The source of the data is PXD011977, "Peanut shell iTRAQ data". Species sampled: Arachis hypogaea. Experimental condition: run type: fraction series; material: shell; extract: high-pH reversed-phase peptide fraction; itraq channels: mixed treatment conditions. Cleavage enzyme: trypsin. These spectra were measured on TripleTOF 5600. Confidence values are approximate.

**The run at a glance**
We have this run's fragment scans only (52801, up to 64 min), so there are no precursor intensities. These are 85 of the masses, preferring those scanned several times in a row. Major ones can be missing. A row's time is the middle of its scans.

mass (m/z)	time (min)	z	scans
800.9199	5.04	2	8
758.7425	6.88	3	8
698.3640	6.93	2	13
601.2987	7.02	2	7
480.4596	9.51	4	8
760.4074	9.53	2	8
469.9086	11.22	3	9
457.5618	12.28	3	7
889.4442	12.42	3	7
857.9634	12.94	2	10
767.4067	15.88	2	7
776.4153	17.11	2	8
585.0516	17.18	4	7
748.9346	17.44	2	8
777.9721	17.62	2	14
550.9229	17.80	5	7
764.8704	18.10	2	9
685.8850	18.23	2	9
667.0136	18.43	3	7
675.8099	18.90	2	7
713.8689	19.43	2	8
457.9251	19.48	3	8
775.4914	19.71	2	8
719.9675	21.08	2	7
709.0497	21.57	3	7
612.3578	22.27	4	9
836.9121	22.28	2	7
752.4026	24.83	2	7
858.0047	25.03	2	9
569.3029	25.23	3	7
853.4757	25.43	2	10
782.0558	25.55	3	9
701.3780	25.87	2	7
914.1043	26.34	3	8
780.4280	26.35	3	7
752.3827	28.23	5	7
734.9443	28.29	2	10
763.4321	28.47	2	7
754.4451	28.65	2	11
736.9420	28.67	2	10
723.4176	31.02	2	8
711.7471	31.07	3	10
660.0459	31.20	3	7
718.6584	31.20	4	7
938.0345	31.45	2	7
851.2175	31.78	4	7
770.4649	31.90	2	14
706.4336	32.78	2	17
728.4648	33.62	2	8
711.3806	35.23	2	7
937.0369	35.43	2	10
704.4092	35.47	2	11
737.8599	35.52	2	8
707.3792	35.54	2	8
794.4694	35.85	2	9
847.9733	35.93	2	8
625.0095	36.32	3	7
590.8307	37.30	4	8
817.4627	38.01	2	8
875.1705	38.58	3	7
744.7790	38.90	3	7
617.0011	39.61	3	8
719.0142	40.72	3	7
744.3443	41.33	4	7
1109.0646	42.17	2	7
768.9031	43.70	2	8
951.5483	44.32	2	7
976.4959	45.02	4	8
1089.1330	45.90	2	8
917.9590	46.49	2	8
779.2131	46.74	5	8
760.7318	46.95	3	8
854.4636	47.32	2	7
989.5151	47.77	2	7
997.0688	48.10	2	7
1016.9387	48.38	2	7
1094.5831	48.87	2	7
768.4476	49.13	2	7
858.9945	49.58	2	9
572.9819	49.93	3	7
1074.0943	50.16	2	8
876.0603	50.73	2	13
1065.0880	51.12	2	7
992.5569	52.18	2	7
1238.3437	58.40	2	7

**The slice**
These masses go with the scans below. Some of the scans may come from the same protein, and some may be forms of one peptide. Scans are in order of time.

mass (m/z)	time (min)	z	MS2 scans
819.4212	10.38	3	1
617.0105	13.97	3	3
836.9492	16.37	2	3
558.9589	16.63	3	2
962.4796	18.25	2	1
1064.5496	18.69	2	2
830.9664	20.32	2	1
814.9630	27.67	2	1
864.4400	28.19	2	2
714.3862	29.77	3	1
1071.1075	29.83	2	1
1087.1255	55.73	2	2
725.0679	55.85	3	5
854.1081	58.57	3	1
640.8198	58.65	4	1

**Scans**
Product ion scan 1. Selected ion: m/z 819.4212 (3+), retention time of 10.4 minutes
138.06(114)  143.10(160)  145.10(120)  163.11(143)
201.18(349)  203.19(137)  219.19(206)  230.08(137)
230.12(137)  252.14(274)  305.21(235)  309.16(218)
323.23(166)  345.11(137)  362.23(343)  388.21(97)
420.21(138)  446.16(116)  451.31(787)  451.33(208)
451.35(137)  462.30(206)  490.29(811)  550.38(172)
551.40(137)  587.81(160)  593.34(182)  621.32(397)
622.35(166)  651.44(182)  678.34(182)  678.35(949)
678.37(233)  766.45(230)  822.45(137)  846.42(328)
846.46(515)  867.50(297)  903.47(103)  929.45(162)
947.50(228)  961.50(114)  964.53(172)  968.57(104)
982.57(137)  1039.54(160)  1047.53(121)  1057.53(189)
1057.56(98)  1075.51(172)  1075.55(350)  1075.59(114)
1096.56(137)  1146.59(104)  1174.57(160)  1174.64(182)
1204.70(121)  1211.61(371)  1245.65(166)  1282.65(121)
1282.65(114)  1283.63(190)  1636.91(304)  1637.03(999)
Marked peaks: int N(+0.98)GG (230.08), b1 (362.23), a2 (462.30), b2 (490.29), y2 (550.38), a3 (593.34), b3 (621.32), y3 (651.44), b4 (678.35), y4 (766.45), b6 (846.46), y5 (867.50), b7 (947.50), y6-H2O (964.53), y7 (1039.54), b8-H2O (1057.53), b8 (1075.55), y8 (1096.56), b9 (1174.64), y9 (1211.61), b10 (1245.65), y10 (1282.65)
Call: (+304.21)-GQMGPATQVAN(+0.98)GGDTDTVK(+304.21)
Estimated probability: 85%
Runners-up: something unlisted 15%
Source protein: Uncharacterized protein (Ahy_A05g023491, A0A445D3I1)

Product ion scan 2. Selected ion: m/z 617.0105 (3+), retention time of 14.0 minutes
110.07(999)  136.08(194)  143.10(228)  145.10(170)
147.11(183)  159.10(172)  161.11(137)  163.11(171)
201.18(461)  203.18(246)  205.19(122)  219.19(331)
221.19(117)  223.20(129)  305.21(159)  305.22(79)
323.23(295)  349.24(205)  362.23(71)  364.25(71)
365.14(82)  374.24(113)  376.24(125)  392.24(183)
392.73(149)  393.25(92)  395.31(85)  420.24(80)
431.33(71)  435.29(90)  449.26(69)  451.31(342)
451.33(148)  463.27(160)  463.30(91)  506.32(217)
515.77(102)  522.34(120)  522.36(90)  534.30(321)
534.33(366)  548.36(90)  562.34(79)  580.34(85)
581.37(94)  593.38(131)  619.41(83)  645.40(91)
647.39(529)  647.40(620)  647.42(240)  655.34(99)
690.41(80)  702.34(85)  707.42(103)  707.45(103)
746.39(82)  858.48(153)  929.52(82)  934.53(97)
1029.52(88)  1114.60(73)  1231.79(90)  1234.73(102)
Marked peaks: H immonium (110.07), intact tag (305.21), a1 (364.25), b1 (392.24), b5 2+ (392.73), a2 (435.29), b6-H2O 2+ (449.26), a3 (506.32), y2 (522.36), b3 (534.33), y3 (593.38), b4 (647.40), b10-H2O 2+ (655.34), y4-NH3 (690.41), y4 (707.45)
Call: (+304.21)-SAALHMNINAAK(+304.21)
Estimated probability: 99%
Source protein: T-complex protein 1 subunit zeta (Ahy_A04g017088, A0A445D9Y2)

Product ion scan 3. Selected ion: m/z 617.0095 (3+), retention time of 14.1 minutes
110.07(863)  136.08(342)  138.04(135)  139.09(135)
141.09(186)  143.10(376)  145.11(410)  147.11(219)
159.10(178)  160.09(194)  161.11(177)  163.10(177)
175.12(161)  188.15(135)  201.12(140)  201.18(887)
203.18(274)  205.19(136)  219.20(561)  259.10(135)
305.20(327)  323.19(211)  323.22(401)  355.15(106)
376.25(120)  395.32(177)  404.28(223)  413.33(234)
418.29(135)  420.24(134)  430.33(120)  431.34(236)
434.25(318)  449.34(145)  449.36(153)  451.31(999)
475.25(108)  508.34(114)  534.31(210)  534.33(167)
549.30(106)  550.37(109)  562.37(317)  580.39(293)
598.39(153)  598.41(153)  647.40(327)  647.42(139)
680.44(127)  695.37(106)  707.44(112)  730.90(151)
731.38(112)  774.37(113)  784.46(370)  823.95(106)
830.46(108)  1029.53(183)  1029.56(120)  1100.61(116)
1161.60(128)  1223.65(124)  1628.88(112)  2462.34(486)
Marked peaks: H immonium (110.07), y1 (451.31), b3 (534.31), b4 (647.40), y4 (707.44), b5 (784.46), b7 (1029.56)
Call: (+304.21)-SAALHMNINAAK(+304.21)
Estimated probability: 98%
Source protein: T-complex protein 1 subunit zeta (Ahy_A04g017088, A0A445D9Y2)

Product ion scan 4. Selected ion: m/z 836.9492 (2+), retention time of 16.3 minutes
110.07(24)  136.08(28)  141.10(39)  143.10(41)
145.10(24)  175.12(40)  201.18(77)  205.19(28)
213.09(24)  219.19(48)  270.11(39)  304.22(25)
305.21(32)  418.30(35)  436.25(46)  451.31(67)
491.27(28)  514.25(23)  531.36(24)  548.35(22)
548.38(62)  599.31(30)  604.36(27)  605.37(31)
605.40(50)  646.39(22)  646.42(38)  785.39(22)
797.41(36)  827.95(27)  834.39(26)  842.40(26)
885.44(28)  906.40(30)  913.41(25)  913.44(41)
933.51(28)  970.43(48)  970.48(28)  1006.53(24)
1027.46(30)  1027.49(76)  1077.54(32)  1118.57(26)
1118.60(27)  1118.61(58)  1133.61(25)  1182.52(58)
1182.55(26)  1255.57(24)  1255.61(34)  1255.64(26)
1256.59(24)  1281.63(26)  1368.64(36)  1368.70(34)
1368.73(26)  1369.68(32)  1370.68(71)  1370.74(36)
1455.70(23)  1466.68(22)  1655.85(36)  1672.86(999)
Marked peaks: H immonium (110.07), y9 2+ (514.25), b3 (646.42), p-H2O 2+ (827.95), y9 (1027.49), b8 (1133.61), y11 (1255.61)
Call: (+304.21)-LLDTEGEAHLDR
Estimated probability: 90%
Source protein: MI domain-containing protein (Ahy_B01g054119, A0A445ATC1)

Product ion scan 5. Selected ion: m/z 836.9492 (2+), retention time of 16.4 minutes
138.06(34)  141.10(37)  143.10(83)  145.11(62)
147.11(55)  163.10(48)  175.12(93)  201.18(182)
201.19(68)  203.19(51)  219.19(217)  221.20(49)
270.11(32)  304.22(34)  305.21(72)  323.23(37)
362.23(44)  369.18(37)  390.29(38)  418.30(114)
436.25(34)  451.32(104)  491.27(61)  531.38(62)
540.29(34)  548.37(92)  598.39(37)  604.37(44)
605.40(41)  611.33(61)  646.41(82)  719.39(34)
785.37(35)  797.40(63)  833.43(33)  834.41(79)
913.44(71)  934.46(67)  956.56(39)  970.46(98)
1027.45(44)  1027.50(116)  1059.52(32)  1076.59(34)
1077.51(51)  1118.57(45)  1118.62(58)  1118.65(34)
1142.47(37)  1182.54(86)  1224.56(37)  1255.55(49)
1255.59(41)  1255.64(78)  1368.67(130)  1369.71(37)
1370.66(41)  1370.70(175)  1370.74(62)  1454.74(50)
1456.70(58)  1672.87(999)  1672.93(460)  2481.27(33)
The same precursor as scan 4 and at about the same time. Shared peaks include that scan's b3, y9 and y11.
Marked peaks: y1 (175.12), intact tag (305.21), b1 (418.30), b2 (531.38), y4 (540.29), y5 (611.33), b3 (646.41), y7 (797.40), y9 (1027.50), y11 (1255.59)
Call: (+304.21)-LLDTEGEAHLDR
Estimated probability: 90%
Source protein: MI domain-containing protein (Ahy_B01g054119, A0A445ATC1)

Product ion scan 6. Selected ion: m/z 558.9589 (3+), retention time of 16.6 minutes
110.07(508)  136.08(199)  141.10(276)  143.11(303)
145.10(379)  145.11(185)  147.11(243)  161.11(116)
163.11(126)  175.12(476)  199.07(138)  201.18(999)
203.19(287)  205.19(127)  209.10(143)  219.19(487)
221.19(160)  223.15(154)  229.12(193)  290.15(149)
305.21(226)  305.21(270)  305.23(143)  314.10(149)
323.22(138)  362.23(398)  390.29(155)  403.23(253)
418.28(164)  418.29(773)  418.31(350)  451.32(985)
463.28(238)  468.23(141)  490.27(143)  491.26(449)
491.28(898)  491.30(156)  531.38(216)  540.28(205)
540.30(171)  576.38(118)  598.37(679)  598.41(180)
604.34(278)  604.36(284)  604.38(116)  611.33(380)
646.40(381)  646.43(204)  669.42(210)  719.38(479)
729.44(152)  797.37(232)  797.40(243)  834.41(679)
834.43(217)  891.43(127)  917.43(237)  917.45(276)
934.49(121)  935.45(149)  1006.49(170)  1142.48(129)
Marked peaks: H immonium (110.07), y1 (175.12), y2 (290.15), intact tag (305.21), a1 (390.29), y3 (403.23), b1 (418.29), b2 (531.38), y5 (611.33), b3 (646.40), b4-H2O (729.44), y7 (797.40)
Call: (+304.21)-LLDTEGEAHLDR picked at isotope +2
Estimated probability: 99%
Source protein: MI domain-containing protein (Ahy_B01g054119, A0A445ATC1)

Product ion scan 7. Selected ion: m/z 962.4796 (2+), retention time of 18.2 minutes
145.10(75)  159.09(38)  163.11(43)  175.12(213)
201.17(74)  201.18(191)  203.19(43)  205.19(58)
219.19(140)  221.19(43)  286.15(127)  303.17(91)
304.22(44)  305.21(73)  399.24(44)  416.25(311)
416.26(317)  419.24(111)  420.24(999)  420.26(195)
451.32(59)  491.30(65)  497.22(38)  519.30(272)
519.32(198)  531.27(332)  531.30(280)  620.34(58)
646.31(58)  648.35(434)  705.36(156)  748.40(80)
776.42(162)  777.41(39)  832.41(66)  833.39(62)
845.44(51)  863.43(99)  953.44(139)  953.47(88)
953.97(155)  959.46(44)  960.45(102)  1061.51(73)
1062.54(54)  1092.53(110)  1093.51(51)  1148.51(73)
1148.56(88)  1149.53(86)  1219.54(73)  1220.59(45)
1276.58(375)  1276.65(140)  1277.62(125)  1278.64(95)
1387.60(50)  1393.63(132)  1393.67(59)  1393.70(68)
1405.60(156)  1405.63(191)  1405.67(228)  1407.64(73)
Marked peaks: W immonium (159.09), y1 (175.12), y2-NH3 (286.15), y2 (303.17), intact tag (305.21), y3-NH3 (399.24), y3 (416.26), b1 (420.24), b2 (519.30), a3 (620.34), y5 (646.31), b3 (648.35), b4 (705.36), b5 (776.42), y6 (832.41), b6-H2O (845.44), b6 (863.43), p-H2O 2+ (953.47), p-NH3 2+ (953.97), y7 (960.45), y8 (1061.51), b8 (1092.53), y9 (1148.51), y11 (1276.58), b9 (1278.64), y12-H2O (1387.60), b10 (1393.67), y12 (1405.63)
Call: (+304.21)-DVEGASTQWDDIQR
Estimated probability: 99%
Source protein: Phosducin domain-containing protein (DS421_19g652120, A0A6B9VAV7)

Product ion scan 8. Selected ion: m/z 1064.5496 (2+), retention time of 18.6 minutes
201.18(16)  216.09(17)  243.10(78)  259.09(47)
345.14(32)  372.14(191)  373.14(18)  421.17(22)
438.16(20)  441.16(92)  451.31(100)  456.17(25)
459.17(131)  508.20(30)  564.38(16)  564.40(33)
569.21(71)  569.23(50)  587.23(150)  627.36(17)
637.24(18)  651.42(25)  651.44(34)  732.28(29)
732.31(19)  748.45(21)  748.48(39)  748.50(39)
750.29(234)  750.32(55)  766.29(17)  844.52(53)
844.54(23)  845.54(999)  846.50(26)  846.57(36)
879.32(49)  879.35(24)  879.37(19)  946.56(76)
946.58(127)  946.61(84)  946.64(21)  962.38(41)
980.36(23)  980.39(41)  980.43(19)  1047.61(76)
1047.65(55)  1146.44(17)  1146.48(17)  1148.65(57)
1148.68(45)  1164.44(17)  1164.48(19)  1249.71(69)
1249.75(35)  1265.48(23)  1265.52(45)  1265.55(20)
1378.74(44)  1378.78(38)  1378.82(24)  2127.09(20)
Marked peaks: b2 (243.10), int EE (259.09), b3 (372.14), int QYE (421.17), b4-H2O (441.16), y1 (451.31), b4 (459.17), int ESQY (508.20), y2 (564.40), b5-H2O (569.23), b5 (587.23), y3 (651.44), b6-H2O (732.28), y4 (748.48), b6 (750.29), y5 (845.54), b7 (879.35), y6 (946.58), b8-H2O (962.38), b8 (980.39), y7 (1047.65), y8 (1148.68), b10-H2O (1164.48), y9 (1249.75), b11-H2O (1265.52), y10 (1378.78)
Call: (+42.01)-AEESQYETTTTPPSLK(+304.21)
Estimated probability: 99%
Source protein: Major facilitator superfamily (MFS) profile domain-containing protein (Ahy_A06g030758, A0A445CXA7)

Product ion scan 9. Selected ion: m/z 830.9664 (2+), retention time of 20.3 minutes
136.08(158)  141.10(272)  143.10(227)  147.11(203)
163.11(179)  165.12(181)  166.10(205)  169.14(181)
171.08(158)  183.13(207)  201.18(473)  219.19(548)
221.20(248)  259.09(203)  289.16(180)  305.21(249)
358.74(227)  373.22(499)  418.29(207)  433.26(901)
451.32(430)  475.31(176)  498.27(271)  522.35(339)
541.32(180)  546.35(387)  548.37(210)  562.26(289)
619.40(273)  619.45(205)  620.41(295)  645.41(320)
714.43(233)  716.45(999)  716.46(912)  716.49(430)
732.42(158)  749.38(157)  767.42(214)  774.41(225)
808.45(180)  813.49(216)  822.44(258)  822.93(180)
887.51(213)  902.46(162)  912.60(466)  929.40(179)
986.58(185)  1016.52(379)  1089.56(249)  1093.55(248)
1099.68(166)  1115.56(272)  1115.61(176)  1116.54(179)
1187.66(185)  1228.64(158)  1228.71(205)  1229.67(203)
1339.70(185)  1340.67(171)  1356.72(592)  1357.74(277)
Marked peaks: b1 (433.26), b2 (546.35), y5 (562.26), b3 (645.41), y7 (774.41), p-NH3 2+ (822.44), b5 (887.51), y8 (902.46), b6 (986.58), y10 (1115.56), y11 (1228.64)
Call: (+304.21)-QLVNQVISGENR
Estimated probability: 99%
Source protein: Major facilitator superfamily (MFS) profile domain-containing protein (Ahy_A06g030758, A0A445CXA7)

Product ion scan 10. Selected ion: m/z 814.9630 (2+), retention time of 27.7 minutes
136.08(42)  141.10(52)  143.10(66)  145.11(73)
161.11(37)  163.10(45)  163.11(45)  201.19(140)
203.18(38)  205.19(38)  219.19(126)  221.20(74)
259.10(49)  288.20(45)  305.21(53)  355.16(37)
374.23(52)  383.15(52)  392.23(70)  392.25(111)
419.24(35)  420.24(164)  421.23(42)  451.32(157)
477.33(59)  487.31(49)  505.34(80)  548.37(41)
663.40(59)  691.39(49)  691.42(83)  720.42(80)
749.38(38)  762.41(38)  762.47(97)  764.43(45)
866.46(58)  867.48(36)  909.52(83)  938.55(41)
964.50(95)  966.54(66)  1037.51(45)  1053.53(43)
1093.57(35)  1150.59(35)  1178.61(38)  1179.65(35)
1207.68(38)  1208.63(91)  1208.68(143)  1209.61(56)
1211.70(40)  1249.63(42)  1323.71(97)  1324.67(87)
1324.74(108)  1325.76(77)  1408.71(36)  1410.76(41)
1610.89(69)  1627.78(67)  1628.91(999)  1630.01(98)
Marked peaks: b1 (392.25), y1 (451.32), a2 (477.33), y3 (663.40), b3 (691.42), y4 (720.42), y5 (867.48), b5 (909.52), b6 (966.54), b8 (1178.61)
Call: (+304.21)-SIWAFGPDK(+304.21)
Estimated probability: 99%
Source protein: SNU114 homolog (Ahy_A01g001309, A0A445EN56)

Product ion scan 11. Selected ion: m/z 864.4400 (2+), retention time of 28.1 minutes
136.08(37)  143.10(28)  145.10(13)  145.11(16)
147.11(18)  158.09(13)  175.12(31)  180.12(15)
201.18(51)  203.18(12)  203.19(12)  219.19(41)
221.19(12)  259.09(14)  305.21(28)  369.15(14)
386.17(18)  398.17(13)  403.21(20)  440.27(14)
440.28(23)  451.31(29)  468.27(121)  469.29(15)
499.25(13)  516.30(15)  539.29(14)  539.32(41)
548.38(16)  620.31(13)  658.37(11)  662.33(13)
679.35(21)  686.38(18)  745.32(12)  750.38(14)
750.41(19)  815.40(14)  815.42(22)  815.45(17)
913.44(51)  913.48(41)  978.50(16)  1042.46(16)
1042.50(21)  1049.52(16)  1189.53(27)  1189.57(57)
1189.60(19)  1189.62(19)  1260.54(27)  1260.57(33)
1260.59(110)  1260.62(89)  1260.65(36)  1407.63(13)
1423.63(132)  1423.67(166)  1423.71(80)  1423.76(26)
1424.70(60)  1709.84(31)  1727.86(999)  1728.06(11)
Marked peaks: Y immonium (136.08), y1-NH3 (158.09), y1 (175.12), intact tag (305.21), y3-NH3 (386.17), int YAY (398.17), y3 (403.21), a1 (440.28), b1 (468.27), y4-NH3 (499.25), b2 (539.32), a3 (658.37), y5-NH3 (662.33), y5 (679.35), b3 (686.38), y6 (750.38), b4 (815.42), y7 (913.44), b5 (978.50), y8 (1042.50), b6 (1049.52), y9 (1189.57), y10 (1260.59), p (1727.86)
Call: (+304.21)-YAFEYAYLNNR
Estimated probability: 99%
Source protein: Isopropylmalate dehydrogenase-like domain-containing protein (Ahy_B07g088947, A0A444YFZ8)

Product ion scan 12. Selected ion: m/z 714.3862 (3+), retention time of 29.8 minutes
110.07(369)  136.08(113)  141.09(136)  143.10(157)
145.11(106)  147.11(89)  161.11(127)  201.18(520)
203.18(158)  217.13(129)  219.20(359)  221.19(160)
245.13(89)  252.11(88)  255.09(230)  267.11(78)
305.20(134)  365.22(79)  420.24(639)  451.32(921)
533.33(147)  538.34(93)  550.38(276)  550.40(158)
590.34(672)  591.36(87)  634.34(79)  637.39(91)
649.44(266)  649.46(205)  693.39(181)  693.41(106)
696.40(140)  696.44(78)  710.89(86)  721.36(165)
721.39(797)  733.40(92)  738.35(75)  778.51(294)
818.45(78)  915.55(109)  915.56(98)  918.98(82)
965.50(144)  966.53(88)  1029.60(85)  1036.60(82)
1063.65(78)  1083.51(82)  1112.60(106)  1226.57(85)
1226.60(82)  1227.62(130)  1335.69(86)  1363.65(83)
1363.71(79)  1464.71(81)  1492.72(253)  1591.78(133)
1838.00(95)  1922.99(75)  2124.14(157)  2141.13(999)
Marked peaks: H immonium (110.07), int PF-CO (217.13), int PF (245.13), int NH (252.11), int HE (267.11), b1 (420.24), y1 (451.32), b2 (533.33), y2 (550.38), b3 (590.34), y3 (649.46), a4 (693.39), y9 2+ (710.89), b4 (721.39), b10-NH3 2+ (738.35), y4 (778.51), b5 (818.45), y5 (915.56), b6 (965.50), y6 (1029.60), b8 (1226.60), b10 (1492.72), b11 (1591.78)
Call: (+304.21)-DLGMPFFNHEVVK(+304.21)
Estimated probability: 99%
Source protein: MI domain-containing protein (Ahy_B01g054119, A0A445ATC1)

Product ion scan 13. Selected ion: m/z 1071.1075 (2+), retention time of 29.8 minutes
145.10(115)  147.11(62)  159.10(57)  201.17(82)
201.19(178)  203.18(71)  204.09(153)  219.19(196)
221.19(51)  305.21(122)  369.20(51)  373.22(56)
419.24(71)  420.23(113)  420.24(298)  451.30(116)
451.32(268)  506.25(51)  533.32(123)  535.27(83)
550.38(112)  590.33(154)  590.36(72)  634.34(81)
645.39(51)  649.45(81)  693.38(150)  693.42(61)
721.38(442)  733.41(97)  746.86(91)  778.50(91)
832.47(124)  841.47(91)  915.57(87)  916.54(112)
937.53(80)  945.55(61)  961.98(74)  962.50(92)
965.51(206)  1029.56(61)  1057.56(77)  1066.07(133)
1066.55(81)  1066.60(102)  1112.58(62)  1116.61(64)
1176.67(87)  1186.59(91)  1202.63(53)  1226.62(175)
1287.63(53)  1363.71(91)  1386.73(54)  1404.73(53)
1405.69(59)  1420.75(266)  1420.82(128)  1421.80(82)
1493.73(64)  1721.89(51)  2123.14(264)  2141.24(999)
The same neutral mass as scan 12, at another charge and at about the same time. The peaks in common include that scan's b4, b6, b8, y1, y2, y3, y4 and y5.
Marked peaks: b1 (420.24), y1 (451.32), b2 (533.32), y2 (550.38), b3 (590.33), y3 (649.45), b4 (721.38), b10 2+ (746.86), y4 (778.50), y5 (915.57), b6 (965.51), b7 (1112.58), y7 (1176.67), b8 (1226.62)
Call: (+304.21)-DLGMPFFNHEVVK(+304.21)
Estimated probability: 99%
Source protein: MI domain-containing protein (Ahy_B01g054119, A0A445ATC1)

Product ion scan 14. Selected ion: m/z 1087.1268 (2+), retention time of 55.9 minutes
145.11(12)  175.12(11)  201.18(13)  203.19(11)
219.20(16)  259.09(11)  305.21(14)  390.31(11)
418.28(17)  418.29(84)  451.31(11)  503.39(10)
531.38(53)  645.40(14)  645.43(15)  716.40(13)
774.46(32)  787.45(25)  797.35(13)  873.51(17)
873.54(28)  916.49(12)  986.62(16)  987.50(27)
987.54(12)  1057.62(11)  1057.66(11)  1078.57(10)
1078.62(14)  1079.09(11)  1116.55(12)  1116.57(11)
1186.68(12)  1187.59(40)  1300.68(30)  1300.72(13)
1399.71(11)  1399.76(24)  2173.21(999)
Marked peaks: y1 (175.12), intact tag (305.21), a1 (390.31), b1 (418.29), a2 (503.39), b2 (531.38), b3 (645.43), y8 (716.40), b4 (774.46), y9 (787.45), b5 (873.54), y10 (916.49), b6 (986.62), y11 (987.50), b7 (1057.66), p-NH3 2+ (1078.62), y12 (1116.57), b8 (1186.68), y13 (1187.59), y14 (1300.68), y15 (1399.76), p (2173.21)
Call: (+304.21)-LINEVLAEAEAGGSGIVAR
Estimated probability: 99%
Source protein: Major facilitator superfamily (MFS) profile domain-containing protein (Ahy_A06g030758, A0A445CXA7)

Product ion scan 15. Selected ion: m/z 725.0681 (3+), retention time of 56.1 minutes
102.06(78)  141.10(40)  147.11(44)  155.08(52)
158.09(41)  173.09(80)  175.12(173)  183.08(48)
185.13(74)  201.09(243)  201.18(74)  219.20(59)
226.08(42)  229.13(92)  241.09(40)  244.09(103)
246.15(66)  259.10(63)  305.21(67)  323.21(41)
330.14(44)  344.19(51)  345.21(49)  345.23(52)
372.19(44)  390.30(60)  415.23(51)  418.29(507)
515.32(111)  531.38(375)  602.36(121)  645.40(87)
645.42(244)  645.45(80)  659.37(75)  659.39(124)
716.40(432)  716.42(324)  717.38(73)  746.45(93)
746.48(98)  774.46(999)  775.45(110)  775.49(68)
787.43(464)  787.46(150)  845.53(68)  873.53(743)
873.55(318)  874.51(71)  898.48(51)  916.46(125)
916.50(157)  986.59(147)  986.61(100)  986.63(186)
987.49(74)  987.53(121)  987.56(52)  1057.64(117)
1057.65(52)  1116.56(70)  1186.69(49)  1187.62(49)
The same neutral mass as scan 14, at another charge and at about the same time. The peaks in common include scan 14's b7, b8, y1, y8, y9, y10, y12 and y13.
Marked peaks: E immonium (102.06), y1-NH3 (158.09), y1 (175.12), int AE-H2O (183.08), int LA (185.13), int AE (201.09), int NE-H2O (226.08), y2-NH3 (229.13), int NE (244.09), y2 (246.15), intact tag (305.21), y3 (345.23), a1 (390.30), b1 (418.29), y5 (515.32), b2 (531.38), y6 (602.36), b3 (645.42), y7 (659.39), y8 (716.40), b4 (774.46), y9 (787.43), a5 (845.53), b5 (873.53), y10-H2O (898.48), y10 (916.50), b6 (986.61), y11 (987.53), b7 (1057.65), y12 (1116.56), b8 (1186.69), y13 (1187.62)
Call: (+304.21)-LINEVLAEAEAGGSGIVAR
Estimated probability: 99%
Source protein: Major facilitator superfamily (MFS) profile domain-containing protein (Ahy_A06g030758, A0A445CXA7)

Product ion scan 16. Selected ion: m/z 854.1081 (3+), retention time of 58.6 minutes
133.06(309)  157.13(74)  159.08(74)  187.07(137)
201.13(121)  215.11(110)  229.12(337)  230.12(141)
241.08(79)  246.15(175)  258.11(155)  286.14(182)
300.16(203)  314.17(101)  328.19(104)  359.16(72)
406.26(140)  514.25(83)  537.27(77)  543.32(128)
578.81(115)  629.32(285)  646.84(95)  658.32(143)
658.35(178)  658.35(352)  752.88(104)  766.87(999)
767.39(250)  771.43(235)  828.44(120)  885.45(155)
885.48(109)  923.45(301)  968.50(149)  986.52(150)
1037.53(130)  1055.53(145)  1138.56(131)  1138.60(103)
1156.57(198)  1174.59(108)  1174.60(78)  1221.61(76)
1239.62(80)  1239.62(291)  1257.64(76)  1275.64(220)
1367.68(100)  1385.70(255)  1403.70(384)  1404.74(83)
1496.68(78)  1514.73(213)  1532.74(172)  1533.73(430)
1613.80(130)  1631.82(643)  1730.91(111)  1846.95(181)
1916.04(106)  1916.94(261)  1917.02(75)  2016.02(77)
Marked peaks: y1 (133.06), int GT (159.08), int DA (187.07), y2-NH3 (229.12), y2 (246.15), int QE (258.11), int DLG (286.14), y3-NH3 (300.16), int VVD (314.17), int TQE (359.16), b1 (406.26), b8 2+ (537.27), b2 (543.32), b9-H2O 2+ (578.81), b10-H2O 2+ (629.32), b3 (658.35), b12 2+ (766.87), b4 (771.43), b5 (828.44), b6 (885.48), b15 2+ (923.45), b7-H2O (968.50), b7 (986.52), b8-H2O (1055.53), b9-H2O (1156.57), b9 (1174.60), b10-H2O (1257.64), b10 (1275.64), b11-H2O (1385.70), b11 (1403.70), b12-H2O (1514.73), b12 (1532.74), b13-H2O (1613.80), b13 (1631.82), b14 (1730.91), b16 (1916.94), b17 (2016.02)
Call: (+304.21)-THDLGGTSTTQEVVDAVLDALN
Estimated probability: 99%
Source protein: a variant or close relative of Isopropylmalate dehydrogenase-like domain-containing protein (Ahy_B07g088947, A0A444YFZ8)

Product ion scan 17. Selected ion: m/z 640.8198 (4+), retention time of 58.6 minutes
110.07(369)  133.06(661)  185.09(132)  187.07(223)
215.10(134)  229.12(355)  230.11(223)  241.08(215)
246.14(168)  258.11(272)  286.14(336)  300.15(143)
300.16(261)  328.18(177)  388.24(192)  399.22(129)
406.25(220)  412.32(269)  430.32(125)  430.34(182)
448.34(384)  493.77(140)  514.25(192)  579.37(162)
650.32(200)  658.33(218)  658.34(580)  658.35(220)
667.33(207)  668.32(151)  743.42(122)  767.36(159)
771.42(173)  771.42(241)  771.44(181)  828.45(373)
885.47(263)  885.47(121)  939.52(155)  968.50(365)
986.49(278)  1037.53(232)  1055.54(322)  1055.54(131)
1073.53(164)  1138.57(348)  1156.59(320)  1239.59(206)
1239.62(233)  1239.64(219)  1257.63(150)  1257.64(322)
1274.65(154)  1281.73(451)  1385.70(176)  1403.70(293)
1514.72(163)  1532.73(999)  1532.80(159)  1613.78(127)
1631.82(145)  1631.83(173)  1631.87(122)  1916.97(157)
The same neutral mass as scan 16, in a different charge state and at about the same time. The peaks in common include scan 16's b5, b6, b11, b12, b13, b16, y1 and y2.
Marked peaks: H immonium (110.07), y1 (133.06), int DA (187.07), int VD (215.10), y2-NH3 (229.12), int TQ (230.11), y2 (246.14), int QE (258.11), int DLG (286.14), y3-NH3 (300.15), int EVV (328.18), int DAVL (399.22), b1 (406.25), b7 2+ (493.77), b3 (658.34), b4 (771.44), b5 (828.45), b6 (885.47), b7-H2O (968.50), b8-H2O (1055.54), b8 (1073.53), b9-H2O (1156.59), b10-H2O (1257.64), b11-H2O (1385.70), b11 (1403.70), b12-H2O (1514.72), b12 (1532.73), b13-H2O (1613.78), b13 (1631.82), b16 (1916.97)
Call: (+304.21)-THDLGGTSTTQEVVDAVLDALN
Estimated probability: 99%
Source protein: a variant or close relative of Isopropylmalate dehydrogenase-like domain-containing protein (Ahy_B07g088947, A0A444YFZ8)

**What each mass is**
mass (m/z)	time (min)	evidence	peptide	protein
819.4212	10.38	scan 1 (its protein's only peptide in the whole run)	(+304.21)-GQMGPATQVAN(+0.98)GGDTDTVK(+304.21)	Uncharacterized protein (A0A445D3I1) (rests on one peptide)
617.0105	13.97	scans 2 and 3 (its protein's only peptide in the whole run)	(+304.21)-SAALHMNINAAK(+304.21)	T-complex protein 1 subunit zeta (A0A445D9Y2) (rests on one peptide)
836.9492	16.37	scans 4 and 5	(+304.21)-LLDTEGEAHLDR	MI domain-containing protein (A0A445ATC1)
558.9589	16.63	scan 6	(+304.21)-LLDTEGEAHLDR picked at isotope +2	MI domain-containing protein (A0A445ATC1)
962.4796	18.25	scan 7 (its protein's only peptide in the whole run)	(+304.21)-DVEGASTQWDDIQR	Phosducin domain-containing protein (A0A6B9VAV7) (rests on one peptide)
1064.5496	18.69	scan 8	(+42.01)-AEESQYETTTTPPSLK(+304.21)	Major facilitator superfamily (MFS) profile domain-containing protein (A0A445CXA7)
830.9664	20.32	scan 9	(+304.21)-QLVNQVISGENR	Major facilitator superfamily (MFS) profile domain-containing protein (A0A445CXA7)
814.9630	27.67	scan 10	(+304.21)-SIWAFGPDK(+304.21)	SNU114 homolog (A0A445EN56)
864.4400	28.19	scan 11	(+304.21)-YAFEYAYLNNR	Isopropylmalate dehydrogenase-like domain-containing protein (A0A444YFZ8)
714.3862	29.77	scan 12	(+304.21)-DLGMPFFNHEVVK(+304.21)	MI domain-containing protein (A0A445ATC1)
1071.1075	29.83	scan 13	(+304.21)-DLGMPFFNHEVVK(+304.21)	MI domain-containing protein (A0A445ATC1)
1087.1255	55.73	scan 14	(+304.21)-LINEVLAEAEAGGSGIVAR	Major facilitator superfamily (MFS) profile domain-containing protein (A0A445CXA7)
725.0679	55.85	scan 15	(+304.21)-LINEVLAEAEAGGSGIVAR	Major facilitator superfamily (MFS) profile domain-containing protein (A0A445CXA7)
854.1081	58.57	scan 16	(+304.21)-THDLGGTSTTQEVVDAVLDALN	a variant or close relative of Isopropylmalate dehydrogenase-like domain-containing protein (A0A444YFZ8)
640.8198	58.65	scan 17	(+304.21)-THDLGGTSTTQEVVDAVLDALN	a variant or close relative of Isopropylmalate dehydrogenase-like domain-containing protein (A0A444YFZ8)

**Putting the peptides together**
- Scans 4, 5, 6, 12 and 13: 2 peptides of MI domain-containing protein (Ahy_B01g054119, A0A445ATC1). These scans cover residues 88-99 and 612-624 of its 954 residues.
- Scans 8, 9, 14 and 15: 3 peptides of Major facilitator superfamily (MFS) profile domain-containing protein (Ahy_A06g030758, A0A445CXA7). These scans cover residues 2-17, 190-208 and 282-293 of its 1181 residues.
- Scans 11, 16 and 17: 2 peptides of Isopropylmalate dehydrogenase-like domain-containing protein (Ahy_B07g088947, A0A444YFZ8) or of its close relatives.